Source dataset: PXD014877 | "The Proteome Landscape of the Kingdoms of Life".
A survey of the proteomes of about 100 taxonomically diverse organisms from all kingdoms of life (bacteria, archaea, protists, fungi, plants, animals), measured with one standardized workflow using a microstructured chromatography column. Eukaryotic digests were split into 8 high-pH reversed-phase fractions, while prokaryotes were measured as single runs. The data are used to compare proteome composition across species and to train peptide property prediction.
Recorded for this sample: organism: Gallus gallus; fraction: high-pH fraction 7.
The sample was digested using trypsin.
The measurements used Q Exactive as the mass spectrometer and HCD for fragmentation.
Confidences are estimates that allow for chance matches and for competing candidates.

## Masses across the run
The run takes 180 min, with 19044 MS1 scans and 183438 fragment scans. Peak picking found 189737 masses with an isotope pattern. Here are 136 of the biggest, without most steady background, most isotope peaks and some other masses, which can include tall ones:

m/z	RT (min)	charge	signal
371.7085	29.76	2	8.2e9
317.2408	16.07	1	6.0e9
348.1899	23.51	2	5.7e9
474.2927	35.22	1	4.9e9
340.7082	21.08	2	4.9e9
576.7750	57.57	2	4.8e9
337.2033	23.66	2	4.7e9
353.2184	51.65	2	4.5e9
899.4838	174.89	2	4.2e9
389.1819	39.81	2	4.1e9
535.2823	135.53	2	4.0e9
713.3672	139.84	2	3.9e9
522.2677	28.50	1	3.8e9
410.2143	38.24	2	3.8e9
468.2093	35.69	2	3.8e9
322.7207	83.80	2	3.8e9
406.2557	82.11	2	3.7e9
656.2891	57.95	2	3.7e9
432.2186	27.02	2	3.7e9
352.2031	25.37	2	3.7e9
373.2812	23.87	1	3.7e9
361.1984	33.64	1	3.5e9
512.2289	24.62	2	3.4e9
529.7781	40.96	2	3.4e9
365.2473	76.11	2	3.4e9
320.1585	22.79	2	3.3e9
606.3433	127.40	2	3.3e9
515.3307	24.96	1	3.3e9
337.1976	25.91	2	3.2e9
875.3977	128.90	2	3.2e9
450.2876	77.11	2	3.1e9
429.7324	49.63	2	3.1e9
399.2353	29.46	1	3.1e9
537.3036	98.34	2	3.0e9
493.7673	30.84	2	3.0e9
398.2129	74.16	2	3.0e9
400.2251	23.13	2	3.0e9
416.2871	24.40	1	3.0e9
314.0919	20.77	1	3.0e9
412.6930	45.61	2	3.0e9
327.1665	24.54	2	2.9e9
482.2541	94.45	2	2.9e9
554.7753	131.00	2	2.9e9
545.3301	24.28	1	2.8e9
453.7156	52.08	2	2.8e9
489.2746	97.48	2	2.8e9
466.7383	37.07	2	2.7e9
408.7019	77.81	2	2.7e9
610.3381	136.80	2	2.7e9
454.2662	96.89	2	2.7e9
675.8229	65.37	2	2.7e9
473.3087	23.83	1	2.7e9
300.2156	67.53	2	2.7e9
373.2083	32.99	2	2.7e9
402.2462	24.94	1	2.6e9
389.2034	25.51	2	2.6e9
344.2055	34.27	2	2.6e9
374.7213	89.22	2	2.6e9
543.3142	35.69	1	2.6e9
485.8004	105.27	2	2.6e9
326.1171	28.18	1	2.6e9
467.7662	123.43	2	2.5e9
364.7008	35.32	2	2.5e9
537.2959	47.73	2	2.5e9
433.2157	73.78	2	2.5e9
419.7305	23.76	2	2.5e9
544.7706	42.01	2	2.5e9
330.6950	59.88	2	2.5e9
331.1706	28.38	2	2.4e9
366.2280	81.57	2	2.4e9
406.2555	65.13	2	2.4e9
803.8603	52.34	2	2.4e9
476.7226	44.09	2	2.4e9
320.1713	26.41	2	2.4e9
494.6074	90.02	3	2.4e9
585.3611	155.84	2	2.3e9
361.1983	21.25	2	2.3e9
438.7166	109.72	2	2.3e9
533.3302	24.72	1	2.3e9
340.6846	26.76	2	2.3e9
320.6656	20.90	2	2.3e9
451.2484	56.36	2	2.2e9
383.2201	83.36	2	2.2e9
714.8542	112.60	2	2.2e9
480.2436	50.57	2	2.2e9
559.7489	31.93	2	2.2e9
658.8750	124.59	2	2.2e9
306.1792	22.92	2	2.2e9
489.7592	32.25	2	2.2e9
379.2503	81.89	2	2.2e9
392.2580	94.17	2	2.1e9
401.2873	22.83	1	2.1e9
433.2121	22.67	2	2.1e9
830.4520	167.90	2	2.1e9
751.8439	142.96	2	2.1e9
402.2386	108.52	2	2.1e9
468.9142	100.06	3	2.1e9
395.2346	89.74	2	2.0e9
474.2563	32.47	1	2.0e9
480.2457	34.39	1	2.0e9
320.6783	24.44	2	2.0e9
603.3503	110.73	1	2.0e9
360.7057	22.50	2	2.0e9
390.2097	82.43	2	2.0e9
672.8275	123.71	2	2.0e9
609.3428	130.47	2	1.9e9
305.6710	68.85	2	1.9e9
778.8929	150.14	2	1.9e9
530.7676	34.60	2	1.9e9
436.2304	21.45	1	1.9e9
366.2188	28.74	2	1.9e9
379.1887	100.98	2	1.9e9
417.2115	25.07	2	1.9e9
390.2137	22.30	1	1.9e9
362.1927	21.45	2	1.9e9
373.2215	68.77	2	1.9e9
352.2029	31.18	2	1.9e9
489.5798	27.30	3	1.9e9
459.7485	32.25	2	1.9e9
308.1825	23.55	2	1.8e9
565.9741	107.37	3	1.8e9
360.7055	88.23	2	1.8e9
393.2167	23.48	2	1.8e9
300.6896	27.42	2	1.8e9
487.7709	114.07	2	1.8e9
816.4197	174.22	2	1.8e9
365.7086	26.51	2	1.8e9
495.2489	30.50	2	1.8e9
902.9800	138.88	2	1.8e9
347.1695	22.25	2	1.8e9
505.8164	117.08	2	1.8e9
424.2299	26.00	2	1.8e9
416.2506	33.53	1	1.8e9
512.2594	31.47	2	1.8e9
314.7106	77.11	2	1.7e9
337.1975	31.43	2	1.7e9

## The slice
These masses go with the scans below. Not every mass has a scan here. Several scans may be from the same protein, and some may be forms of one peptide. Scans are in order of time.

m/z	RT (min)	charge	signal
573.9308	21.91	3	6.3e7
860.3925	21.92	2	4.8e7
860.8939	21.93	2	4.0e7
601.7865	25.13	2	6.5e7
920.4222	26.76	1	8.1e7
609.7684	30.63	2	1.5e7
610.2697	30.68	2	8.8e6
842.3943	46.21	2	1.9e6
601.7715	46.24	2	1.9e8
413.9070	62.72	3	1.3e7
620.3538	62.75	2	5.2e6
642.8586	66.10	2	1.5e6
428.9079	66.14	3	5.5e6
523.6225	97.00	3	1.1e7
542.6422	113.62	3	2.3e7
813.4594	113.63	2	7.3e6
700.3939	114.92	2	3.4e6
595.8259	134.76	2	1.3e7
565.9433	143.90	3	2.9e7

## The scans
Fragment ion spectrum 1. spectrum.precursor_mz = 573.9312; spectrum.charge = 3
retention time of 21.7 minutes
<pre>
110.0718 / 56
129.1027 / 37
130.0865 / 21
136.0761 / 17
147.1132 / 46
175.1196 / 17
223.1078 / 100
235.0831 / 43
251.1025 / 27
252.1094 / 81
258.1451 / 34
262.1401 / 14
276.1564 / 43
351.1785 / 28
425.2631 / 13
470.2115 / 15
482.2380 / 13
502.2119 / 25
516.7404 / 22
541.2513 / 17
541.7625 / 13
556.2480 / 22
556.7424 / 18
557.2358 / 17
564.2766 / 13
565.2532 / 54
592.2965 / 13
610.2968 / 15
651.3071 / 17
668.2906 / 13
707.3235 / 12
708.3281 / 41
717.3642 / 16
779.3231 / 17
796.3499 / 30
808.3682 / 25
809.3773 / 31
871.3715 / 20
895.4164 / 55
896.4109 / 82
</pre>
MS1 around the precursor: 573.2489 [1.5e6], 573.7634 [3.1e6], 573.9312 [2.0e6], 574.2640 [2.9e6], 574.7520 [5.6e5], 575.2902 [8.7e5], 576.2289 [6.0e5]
Call: HSVSAQSSQTDTEQSK, probability 0.90
Annotated peaks: 147.1132 [y1], 592.2965 [y5], 707.3235 [y6], 808.3682 [y7], 482.2380 [b5], 610.2968 [b6], 129.1027 [y1-H2O], 130.0865 [y1-NH3], 110.0718 [imm. H]

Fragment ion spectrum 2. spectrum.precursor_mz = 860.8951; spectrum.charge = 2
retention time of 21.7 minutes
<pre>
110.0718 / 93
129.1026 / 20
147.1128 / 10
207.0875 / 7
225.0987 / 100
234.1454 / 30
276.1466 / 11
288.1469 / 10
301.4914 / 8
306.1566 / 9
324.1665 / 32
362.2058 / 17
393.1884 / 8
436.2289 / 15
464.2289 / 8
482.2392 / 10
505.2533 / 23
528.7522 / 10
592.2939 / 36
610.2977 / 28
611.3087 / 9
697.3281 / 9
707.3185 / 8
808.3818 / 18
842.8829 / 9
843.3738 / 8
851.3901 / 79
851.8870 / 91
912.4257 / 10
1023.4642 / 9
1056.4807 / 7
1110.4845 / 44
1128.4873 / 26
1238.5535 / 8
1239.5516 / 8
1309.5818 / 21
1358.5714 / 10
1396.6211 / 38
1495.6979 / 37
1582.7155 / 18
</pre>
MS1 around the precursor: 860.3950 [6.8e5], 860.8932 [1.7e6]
Call: HSVSAQSSQTDTEQSK isolated at M+1, probability 0.99
Annotated peaks: 147.1128 [y1], 234.1454 [y2], 362.2058 [y3], 592.2939 [y5], 707.3185 [y6], 808.3818 [y7], 1023.4642 [y9], 1110.4845 [y10], 1238.5535 [y11], 1309.5818 [y12], 1396.6211 [y13], 1495.6979 [y14], 1582.7155 [y15], 225.0987 [b2], 324.1665 [b3], 482.2392 [b5], 610.2977 [b6], 697.3281 [b7], 912.4257 [b9], 1128.4873 [b11], 1358.5714 [b13], 129.1026 [y1-H2O], 207.0875 [b2-H2O], 306.1566 [b3-H2O], 393.1884 [b4-H2O], 464.2289 [b5-H2O], 851.3901 [precursor-H2O^2], 851.8870 [precursor-NH3^2], 110.0718 [imm. H], 1239.5516 [y11 M+1]

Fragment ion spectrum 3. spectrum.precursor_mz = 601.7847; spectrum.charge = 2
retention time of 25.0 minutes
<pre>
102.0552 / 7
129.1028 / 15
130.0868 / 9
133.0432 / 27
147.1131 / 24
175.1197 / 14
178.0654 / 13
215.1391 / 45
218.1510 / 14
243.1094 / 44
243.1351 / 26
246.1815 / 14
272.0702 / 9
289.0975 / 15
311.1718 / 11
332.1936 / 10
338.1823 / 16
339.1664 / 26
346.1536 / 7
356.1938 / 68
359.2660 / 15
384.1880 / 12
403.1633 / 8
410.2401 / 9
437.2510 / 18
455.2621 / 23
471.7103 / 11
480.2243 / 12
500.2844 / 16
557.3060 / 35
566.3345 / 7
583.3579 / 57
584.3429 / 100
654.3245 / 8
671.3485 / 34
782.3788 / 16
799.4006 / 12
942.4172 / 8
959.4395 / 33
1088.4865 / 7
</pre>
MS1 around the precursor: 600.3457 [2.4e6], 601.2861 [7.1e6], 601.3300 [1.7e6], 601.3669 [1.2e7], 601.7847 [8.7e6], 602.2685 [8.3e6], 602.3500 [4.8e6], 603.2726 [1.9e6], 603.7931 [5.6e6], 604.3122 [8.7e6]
Call: LEC[Carbamidomethyl]QNGPANAK isolated at M+1, probability 0.99
Annotated peaks: 147.1131 [y1], 218.1510 [y2], 332.1936 [y3], 500.2844 [y5], 557.3060 [y6], 671.3485 [y7], 799.4006 [y8], 959.4395 [y9], 480.2243 [y9^2], 1088.4865 [y10], 243.1351 [b2], 403.1633 [b3], 129.1028 [y1-H2O], 130.0868 [y1-NH3], 654.3245 [y7-NH3], 782.3788 [y8-NH3], 942.4172 [y9-NH3], 471.7103 [y9-NH3^2], 215.1391 [a2], 102.0552 [imm. E], 133.0432 [imm. C(cam)]

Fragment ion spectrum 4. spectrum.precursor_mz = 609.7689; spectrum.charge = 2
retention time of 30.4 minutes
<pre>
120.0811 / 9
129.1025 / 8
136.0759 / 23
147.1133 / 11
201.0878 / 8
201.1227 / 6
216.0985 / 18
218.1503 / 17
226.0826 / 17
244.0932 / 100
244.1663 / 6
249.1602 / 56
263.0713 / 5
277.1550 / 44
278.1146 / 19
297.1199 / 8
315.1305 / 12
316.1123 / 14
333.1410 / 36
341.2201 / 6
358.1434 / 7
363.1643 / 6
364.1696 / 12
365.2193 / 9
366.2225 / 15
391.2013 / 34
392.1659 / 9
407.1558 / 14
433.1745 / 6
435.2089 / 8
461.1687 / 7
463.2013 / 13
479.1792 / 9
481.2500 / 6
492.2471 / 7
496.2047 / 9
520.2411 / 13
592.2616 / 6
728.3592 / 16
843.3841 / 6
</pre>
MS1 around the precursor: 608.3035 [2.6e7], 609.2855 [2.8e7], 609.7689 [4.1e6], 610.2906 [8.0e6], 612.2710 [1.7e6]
Call: EVM[Oxidation]DPDSNAPK, probability 0.90
Annotated peaks: 147.1133 [y1], 244.1663 [y2], 728.3592 [y7], 843.3841 [y8], 129.1025 [y1-H2O], 358.1434 [b3-H2O], 201.1227 [a2]

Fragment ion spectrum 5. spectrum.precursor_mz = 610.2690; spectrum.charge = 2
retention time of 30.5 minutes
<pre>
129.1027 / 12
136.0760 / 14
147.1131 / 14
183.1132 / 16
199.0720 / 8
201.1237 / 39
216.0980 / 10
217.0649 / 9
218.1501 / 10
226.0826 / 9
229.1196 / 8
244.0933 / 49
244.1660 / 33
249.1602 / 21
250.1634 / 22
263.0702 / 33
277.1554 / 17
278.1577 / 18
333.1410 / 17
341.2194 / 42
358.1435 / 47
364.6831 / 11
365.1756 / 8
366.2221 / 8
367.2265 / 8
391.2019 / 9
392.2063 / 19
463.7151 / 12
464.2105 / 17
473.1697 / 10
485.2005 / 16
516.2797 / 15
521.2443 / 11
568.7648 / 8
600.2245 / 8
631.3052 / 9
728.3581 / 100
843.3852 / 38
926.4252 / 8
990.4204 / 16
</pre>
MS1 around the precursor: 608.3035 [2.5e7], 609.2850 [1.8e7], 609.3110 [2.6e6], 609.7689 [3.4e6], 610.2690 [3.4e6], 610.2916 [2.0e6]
Call: EVM[Oxidation]DPDSNAPK isolated at M+1, probability 0.99
Annotated peaks: 147.1131 [y1], 244.1660 [y2], 516.2797 [y5], 631.3052 [y6], 728.3581 [y7], 364.6831 [y7^2], 843.3852 [y8], 990.4204 [y9], 229.1196 [b2], 129.1027 [y1-H2O], 926.4252 [y9-CH4SO], 358.1435 [b3-H2O], 473.1697 [b4-H2O], 201.1237 [a2], 263.0702 [int. M[Oxidation]D], 485.2005 [int. PDSNA]

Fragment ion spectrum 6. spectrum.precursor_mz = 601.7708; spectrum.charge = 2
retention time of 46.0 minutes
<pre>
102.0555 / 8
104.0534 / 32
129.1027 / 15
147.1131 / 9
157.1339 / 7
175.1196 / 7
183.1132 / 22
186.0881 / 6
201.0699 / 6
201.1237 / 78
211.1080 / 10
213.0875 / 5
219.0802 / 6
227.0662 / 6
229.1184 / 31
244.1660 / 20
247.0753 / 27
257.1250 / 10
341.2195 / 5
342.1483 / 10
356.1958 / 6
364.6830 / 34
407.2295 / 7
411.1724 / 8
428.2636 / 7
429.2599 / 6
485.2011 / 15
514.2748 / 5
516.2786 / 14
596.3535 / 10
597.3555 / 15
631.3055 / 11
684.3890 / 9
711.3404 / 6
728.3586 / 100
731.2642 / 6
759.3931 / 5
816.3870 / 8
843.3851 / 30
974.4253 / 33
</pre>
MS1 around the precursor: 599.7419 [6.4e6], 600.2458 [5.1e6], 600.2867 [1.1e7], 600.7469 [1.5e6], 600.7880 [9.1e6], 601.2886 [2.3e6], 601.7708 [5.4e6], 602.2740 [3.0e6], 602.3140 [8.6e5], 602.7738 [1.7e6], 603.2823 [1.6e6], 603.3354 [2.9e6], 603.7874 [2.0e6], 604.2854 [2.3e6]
Relative to scan 4, this peptide measures about 16.00 Da lighter. The peaks in common include that scan's y1, y2, y7 and y8.
Call: EVMDPDSNAPK, probability 0.99
Annotated peaks: 147.1131 [y1], 244.1660 [y2], 516.2786 [y5], 631.3055 [y6], 728.3586 [y7], 364.6830 [y7^2], 843.3851 [y8], 974.4253 [y9], 229.1184 [b2], 129.1027 [y1-H2O], 211.1080 [b2-H2O], 342.1483 [b3-H2O], 102.0555 [a1], 201.1237 [a2], 186.0881 [int. NA], 213.0875 [int. DP], 219.0802 [int. MD-CO], 247.0753 [int. MD], 485.2011 [int. PDSNA], 104.0534 [imm. M]

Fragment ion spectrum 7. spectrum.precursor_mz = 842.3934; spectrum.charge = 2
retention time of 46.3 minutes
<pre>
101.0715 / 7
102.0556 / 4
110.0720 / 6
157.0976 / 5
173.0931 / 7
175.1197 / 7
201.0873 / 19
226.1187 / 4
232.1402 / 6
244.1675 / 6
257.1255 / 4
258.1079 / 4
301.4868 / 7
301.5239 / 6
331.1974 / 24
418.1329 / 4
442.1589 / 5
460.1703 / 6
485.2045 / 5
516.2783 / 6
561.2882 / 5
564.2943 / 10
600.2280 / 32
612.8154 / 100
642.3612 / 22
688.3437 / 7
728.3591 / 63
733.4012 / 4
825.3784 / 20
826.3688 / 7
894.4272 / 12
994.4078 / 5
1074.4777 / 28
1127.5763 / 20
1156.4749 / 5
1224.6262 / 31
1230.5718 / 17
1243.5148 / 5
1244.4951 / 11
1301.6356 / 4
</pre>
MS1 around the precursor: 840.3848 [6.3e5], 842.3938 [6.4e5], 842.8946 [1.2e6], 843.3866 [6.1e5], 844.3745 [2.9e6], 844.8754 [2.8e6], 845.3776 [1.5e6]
Call: AEGSDPPGGNAAVTEPSK, probability 0.90
Annotated peaks: 331.1974 [y3], 561.2882 [y5], 1127.5763 [y12], 564.2943 [y12^2], 1224.6262 [y13], 612.8154 [y13^2], 201.0873 [b2], 258.1079 [b3], 460.1703 [b5], 442.1589 [b5-H2O], 173.0931 [a2], 257.1255 [int. NAA], 102.0556 [imm. E]

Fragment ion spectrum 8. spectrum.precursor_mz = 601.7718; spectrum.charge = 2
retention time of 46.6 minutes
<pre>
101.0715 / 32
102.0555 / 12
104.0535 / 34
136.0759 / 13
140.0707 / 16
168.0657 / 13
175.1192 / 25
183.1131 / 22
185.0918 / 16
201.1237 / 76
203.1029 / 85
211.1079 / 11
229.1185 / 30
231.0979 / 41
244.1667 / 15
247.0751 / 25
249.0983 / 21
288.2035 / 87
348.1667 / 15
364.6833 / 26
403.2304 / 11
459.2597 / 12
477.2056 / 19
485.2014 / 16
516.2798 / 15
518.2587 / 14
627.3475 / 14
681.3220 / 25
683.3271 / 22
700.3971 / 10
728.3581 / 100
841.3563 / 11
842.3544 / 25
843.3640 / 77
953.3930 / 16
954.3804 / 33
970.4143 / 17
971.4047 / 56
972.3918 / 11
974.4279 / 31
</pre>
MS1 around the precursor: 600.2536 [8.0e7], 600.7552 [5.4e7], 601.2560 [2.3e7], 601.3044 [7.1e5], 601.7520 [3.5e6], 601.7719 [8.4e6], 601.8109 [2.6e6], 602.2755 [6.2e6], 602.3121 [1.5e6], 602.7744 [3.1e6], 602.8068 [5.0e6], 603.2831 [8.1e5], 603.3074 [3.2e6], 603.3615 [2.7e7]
Same precursor as scan 6. Recurring here: scan 6's b2, y2, y5, y7, y7^2 and y9.
Call: EVMDPDSNAPK, probability 0.90
Annotated peaks: 244.1667 [y2], 516.2798 [y5], 728.3581 [y7], 364.6833 [y7^2], 974.4279 [y9], 229.1185 [b2], 211.1079 [b2-H2O], 102.0555 [a1], 201.1237 [a2], 485.2014 [int. PDSNA], 104.0535 [imm. M]
Apparently also in the isolation window: TEQC[Carbamidomethyl]YDDIR, 2+, precursor 600.25. Ions: 175.1192 [y1], 231.0979 [b2], 288.2035 [y2], 403.2304 [y3], 518.2587 [y4], 681.3220 [y5], 841.3563 [y6]

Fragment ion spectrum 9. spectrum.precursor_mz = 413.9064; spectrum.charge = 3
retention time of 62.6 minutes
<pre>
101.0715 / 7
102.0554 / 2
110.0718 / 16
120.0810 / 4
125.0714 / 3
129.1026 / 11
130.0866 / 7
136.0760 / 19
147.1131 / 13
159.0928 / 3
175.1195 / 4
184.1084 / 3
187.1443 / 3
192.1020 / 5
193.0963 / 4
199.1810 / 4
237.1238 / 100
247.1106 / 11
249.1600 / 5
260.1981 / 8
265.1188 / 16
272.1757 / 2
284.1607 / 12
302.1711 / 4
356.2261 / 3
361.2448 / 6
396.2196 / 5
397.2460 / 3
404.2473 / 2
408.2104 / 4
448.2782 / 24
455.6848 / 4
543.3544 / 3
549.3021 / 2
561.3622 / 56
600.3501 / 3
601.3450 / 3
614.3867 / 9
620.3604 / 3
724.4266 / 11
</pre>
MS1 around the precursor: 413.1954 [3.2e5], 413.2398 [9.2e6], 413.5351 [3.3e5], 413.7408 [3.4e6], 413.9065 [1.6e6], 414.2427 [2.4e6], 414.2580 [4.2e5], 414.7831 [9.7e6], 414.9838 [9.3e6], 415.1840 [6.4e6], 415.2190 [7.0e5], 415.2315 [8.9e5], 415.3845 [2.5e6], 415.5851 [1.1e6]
Call: LQHLQVISSSK, probability 0.80; TNSIVYTSLIK isolated at M+1, probability 0.10
More than one peptide fits the precursor and some of the fragments.
Annotated peaks (first sequence): 147.1131 [y1], 408.2104 [y4], 620.3604 [b5], 129.1026 [y1-H2O], 130.0866 [y1-NH3], 302.1711 [b5-NH3^2], 101.0715 [imm. Q], 110.0718 [imm. H]

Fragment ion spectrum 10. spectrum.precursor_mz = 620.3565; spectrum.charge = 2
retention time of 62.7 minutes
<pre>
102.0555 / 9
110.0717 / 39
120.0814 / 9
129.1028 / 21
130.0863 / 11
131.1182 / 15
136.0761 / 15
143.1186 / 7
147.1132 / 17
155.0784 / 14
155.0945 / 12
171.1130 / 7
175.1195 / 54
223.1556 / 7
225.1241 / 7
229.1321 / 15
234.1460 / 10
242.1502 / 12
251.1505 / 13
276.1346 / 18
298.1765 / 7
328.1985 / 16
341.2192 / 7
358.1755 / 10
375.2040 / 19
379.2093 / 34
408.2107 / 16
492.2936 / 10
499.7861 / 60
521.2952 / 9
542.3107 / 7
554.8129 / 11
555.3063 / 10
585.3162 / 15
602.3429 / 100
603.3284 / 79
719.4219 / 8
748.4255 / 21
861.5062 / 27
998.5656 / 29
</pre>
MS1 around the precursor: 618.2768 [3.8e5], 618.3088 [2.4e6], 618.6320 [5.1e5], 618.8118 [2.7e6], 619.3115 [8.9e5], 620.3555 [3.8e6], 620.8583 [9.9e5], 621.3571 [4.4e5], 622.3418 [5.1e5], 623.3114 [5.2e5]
Call: LQHLQVISSSK, probability 0.99
Annotated peaks: 147.1132 [y1], 234.1460 [y2], 408.2107 [y4], 521.2952 [y5], 748.4255 [y7], 861.5062 [y8], 998.5656 [y9], 499.7861 [y9^2], 242.1502 [b2], 379.2093 [b3], 492.2936 [b4], 719.4219 [b6], 129.1028 [y1-H2O], 130.0863 [y1-NH3], 554.8129 [y10-H2O^2], 555.3063 [y10-NH3^2], 225.1241 [b2-NH3], 602.3429 [b5-H2O], 603.3284 [b5-NH3], 223.1556 [int. HL-CO], 251.1505 [int. HL], 341.2192 [int. LQV], 110.0717 [imm. H]

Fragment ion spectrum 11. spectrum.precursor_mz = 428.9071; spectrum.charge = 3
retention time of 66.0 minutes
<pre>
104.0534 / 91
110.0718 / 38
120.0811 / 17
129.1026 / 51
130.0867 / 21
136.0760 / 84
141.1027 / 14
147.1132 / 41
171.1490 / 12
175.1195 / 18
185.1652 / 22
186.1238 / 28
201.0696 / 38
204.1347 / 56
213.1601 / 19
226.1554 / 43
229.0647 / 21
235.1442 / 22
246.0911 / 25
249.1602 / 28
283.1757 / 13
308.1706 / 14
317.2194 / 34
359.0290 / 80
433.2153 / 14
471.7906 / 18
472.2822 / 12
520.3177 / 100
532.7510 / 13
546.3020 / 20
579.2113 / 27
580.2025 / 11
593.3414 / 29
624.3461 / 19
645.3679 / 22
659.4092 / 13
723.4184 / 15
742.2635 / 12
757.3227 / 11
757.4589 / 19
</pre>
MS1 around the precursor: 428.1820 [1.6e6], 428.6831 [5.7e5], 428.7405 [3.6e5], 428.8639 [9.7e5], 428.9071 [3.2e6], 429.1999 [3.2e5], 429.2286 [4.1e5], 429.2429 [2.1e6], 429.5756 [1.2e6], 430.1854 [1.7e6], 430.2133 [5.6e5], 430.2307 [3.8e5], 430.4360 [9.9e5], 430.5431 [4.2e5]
Call: MNPK[Carbamidomethyl]VQNVLGK, probability 0.90
Annotated peaks: 147.1132 [y1], 204.1347 [y2], 317.2194 [y3], 757.4589 [y7], 471.7906 [y8^2], 520.3177 [y9^2], 246.0911 [b2], 129.1026 [y1-H2O], 130.0867 [y1-NH3], 186.1238 [y2-H2O], 229.0647 [b2-NH3], 624.3461 [int. PK[Carbamidomethyl]VQN], 723.4184 [int. PK[Carbamidomethyl]VQNV], 104.0534 [imm. M]

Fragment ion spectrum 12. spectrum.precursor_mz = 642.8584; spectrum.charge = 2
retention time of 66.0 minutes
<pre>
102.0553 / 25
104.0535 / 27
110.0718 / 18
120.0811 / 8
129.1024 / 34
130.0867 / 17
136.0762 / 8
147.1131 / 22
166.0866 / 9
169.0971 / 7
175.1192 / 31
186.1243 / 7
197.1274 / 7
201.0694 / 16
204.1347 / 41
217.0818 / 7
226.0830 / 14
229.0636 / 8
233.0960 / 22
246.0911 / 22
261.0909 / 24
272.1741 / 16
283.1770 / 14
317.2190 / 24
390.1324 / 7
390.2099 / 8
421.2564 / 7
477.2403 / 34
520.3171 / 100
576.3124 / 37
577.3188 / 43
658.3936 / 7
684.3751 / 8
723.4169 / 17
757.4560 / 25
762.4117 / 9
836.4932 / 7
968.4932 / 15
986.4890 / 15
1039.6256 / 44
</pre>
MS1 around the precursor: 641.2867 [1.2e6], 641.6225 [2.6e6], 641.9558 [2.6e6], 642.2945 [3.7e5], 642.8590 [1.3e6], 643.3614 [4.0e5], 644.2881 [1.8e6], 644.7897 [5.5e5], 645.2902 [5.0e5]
The same neutral mass as scan 11, at another charge and at about the same time. Recurring here: that scan's b2, y1, y2, y3, y7 and y9^2.
Call: MNPK[Carbamidomethyl]VQNVLGK, probability 0.75
Annotated peaks: 147.1131 [y1], 204.1347 [y2], 317.2190 [y3], 658.3936 [y6], 757.4560 [y7], 1039.6256 [y9], 520.3171 [y9^2], 246.0911 [b2], 968.4932 [b8], 129.1024 [y1-H2O], 130.0867 [y1-NH3], 186.1243 [y2-H2O], 229.0636 [b2-NH3], 283.1770 [int. PK[Carbamidomethyl]], 723.4169 [int. PK[Carbamidomethyl]VQNV], 104.0535 [imm. M]

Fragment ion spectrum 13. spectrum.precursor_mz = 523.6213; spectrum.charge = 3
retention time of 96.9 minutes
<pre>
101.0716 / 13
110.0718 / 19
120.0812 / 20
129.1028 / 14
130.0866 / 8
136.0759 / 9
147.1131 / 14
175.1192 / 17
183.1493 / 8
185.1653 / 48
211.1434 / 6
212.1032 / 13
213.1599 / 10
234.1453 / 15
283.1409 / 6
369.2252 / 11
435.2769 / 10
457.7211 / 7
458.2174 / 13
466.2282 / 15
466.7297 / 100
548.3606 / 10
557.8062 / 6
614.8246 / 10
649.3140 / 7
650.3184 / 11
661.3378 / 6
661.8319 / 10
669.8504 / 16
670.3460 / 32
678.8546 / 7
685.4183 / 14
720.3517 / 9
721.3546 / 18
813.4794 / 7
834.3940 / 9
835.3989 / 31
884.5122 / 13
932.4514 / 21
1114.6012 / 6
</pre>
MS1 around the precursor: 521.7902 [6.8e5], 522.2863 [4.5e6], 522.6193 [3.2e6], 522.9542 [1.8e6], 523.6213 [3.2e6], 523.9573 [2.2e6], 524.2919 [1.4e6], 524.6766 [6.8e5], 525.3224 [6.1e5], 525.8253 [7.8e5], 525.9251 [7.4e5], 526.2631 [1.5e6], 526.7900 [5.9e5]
Call: VIQNTEAQHLFIR, probability 0.99
Annotated peaks: 175.1192 [y1], 435.2769 [y3], 548.3606 [y4], 685.4183 [y5], 813.4794 [y6], 884.5122 [y7], 1114.6012 [y9], 557.8062 [y9^2], 614.8246 [y10^2], 678.8546 [y11^2], 213.1599 [b2], 669.8504 [y11-H2O^2], 670.3460 [y11-NH3^2], 185.1653 [a2], 101.0716 [imm. Q], 110.0718 [imm. H], 120.0812 [imm. F]

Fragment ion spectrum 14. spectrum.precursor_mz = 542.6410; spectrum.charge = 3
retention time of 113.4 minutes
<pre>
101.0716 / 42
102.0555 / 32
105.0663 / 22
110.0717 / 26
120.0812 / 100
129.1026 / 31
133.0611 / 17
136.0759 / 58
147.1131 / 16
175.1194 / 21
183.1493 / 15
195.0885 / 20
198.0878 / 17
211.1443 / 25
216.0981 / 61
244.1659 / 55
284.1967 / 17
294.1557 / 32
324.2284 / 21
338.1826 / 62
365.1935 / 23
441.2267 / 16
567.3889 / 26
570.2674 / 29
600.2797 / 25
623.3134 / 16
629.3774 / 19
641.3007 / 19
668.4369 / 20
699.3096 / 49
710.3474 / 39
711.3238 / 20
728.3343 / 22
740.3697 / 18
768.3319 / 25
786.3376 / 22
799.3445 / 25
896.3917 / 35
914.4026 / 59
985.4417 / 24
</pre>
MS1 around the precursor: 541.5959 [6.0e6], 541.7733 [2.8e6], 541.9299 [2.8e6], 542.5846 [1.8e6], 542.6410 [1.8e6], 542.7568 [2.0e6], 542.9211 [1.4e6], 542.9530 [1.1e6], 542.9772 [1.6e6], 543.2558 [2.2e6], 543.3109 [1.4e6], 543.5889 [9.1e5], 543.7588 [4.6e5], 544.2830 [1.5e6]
Call: KAEDVNTSLTPLIPK, probability 0.90
Annotated peaks: 147.1131 [y1], 244.1659 [y2], 567.3889 [y5], 284.1967 [y5^2], 668.4369 [y6], 129.1026 [y1-H2O], 102.0555 [imm. E]

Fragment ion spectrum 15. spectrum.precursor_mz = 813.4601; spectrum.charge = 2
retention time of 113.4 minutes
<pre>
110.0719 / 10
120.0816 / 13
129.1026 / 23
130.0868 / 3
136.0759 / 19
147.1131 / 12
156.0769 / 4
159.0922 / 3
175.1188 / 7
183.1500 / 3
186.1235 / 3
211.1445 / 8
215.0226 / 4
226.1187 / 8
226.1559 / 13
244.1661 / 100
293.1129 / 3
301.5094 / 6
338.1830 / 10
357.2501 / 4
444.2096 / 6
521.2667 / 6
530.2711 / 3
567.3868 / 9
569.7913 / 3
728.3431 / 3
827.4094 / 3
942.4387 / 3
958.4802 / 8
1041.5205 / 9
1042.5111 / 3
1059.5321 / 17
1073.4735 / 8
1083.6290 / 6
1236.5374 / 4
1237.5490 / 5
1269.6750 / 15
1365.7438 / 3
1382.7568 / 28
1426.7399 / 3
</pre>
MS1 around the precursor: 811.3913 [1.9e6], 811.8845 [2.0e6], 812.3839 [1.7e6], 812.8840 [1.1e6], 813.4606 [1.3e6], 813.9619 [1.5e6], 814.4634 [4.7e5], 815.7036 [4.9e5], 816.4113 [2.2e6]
The same neutral mass as scan 14, in a different charge state and at about the same time. Shared peaks include scan 14's y1, y2 and y5.
Call: KAEDVNTSLTPLIPK, probability 0.99
Annotated peaks: 147.1131 [y1], 244.1661 [y2], 357.2501 [y3], 567.3868 [y5], 444.2096 [b4], 958.4802 [b9], 1059.5321 [b10], 530.2711 [b10^2], 1269.6750 [b12], 1382.7568 [b13], 129.1026 [y1-H2O], 130.0868 [y1-NH3], 226.1559 [y2-H2O], 1041.5205 [b10-H2O], 1042.5111 [b10-NH3], 521.2667 [b10-H2O^2], 569.7913 [b11-H2O^2], 183.1500 [int. PL-CO], 211.1445 [int. PL]

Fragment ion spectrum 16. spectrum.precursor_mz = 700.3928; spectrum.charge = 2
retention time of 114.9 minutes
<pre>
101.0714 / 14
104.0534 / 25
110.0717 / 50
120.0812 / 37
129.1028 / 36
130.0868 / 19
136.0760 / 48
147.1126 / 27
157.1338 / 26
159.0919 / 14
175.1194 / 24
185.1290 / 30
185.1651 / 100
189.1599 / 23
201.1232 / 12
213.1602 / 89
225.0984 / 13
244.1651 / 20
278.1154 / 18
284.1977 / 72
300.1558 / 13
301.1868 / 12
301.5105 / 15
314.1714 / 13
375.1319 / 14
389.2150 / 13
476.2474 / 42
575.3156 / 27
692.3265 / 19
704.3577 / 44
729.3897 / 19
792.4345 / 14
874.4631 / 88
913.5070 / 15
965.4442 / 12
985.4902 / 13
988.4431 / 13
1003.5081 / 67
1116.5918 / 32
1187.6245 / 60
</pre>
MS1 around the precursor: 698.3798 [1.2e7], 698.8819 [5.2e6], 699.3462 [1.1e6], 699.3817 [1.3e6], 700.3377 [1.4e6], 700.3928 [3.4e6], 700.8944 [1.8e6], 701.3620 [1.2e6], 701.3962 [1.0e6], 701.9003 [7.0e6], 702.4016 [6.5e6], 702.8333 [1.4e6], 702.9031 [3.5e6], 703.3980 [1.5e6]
Call: LVALEGIEVSNQK, probability 0.99
Annotated peaks: 147.1126 [y1], 389.2150 [y3], 476.2474 [y4], 575.3156 [y5], 704.3577 [y6], 874.4631 [y8], 1003.5081 [y9], 1116.5918 [y10], 1187.6245 [y11], 213.1602 [b2], 284.1977 [b3], 129.1028 [y1-H2O], 130.0868 [y1-NH3], 985.4902 [y9-H2O], 185.1651 [a2], 157.1338 [int. AL-CO], 185.1290 [int. AL], 300.1558 [int. LEG], 314.1714 [int. ALE], 101.0714 [imm. Q]

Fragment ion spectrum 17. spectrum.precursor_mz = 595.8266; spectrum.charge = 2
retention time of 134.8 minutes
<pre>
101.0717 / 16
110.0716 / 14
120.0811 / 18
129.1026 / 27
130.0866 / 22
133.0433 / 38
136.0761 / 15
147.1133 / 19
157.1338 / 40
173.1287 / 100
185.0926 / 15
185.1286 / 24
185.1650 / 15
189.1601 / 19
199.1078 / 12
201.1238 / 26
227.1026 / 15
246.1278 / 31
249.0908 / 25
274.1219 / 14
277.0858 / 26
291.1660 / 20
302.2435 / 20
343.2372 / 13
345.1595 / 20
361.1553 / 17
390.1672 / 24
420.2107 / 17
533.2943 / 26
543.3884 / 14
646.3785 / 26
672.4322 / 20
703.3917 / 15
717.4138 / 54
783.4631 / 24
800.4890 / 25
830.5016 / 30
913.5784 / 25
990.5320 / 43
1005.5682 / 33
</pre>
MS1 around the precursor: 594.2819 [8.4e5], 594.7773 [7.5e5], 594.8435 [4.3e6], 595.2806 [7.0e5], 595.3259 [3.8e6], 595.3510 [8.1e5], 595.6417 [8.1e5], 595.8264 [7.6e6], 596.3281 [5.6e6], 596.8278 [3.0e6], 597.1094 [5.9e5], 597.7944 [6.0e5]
Call: SIC[Carbamidomethyl]LAILESGK, probability 0.99
Annotated peaks: 147.1133 [y1], 291.1660 [y3], 420.2107 [y4], 533.2943 [y5], 646.3785 [y6], 717.4138 [y7], 830.5016 [y8], 990.5320 [y9], 201.1238 [b2], 361.1553 [b3], 129.1026 [y1-H2O], 130.0866 [y1-NH3], 173.1287 [a2], 157.1338 [int. LA-CO], 185.1286 [int. LA], 246.1278 [int. IC[Carbamidomethyl]-CO], 274.1219 [int. IC[Carbamidomethyl]], 345.1595 [int. C[Carbamidomethyl]LA], 133.0433 [imm. C(cam)]

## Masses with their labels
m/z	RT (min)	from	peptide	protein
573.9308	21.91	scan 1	HSVSAQSSQTDTEQSK	RRP1B protein (Q5F481)
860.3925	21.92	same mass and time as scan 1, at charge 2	HSVSAQSSQTDTEQSK	RRP1B protein (Q5F481)
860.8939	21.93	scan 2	HSVSAQSSQTDTEQSK isolated at M+1	RRP1B protein (Q5F481)
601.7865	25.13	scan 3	LEC[Carbamidomethyl]QNGPANAK isolated at M+1	RRP1B protein (Q5F481)
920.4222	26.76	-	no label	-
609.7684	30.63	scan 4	EVM[Oxidation]DPDSNAPK	RRP1B protein (Q5F481)
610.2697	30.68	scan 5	EVM[Oxidation]DPDSNAPK isolated at M+1	RRP1B protein (Q5F481)
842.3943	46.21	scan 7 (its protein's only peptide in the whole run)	AEGSDPPGGNAAVTEPSK	MARCKSL1 (rests on one peptide)
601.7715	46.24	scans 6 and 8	EVMDPDSNAPK	RRP1B protein (Q5F481)
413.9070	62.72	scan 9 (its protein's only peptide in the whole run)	LQHLQVISSSK (uncertain)	PIGQ, if the peptide is right (rests on one peptide)
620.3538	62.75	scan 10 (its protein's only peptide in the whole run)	LQHLQVISSSK	PIGQ (rests on one peptide)
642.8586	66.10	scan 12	MNPK[Carbamidomethyl]VQNVLGK (uncertain)	RRP1B protein (Q5F481), if the peptide is right
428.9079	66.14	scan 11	MNPK[Carbamidomethyl]VQNVLGK	RRP1B protein (Q5F481)
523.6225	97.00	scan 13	VIQNTEAQHLFIR	RRP1B protein (Q5F481)
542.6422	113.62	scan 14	KAEDVNTSLTPLIPK	RRP1B protein (Q5F481)
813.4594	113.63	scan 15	KAEDVNTSLTPLIPK	RRP1B protein (Q5F481)
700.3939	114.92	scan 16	LVALEGIEVSNQK	RRP1B protein (Q5F481)
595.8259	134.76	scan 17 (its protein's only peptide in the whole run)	SIC[Carbamidomethyl]LAILESGK	XK-related protein (A0A8V0X7G3) (rests on one peptide)
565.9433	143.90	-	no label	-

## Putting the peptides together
- Scans 1, 2, 3, 4, 5, 6, 8, 11, 13, 14, 15 and 16: 7 peptides of RRP1B protein (RCJMB04_2g2, Q5F481). These scans cover residues 85-97, 153-163, 464-479, 486-522 and 576-588 of its 755 residues. Scan 12 may belong here too.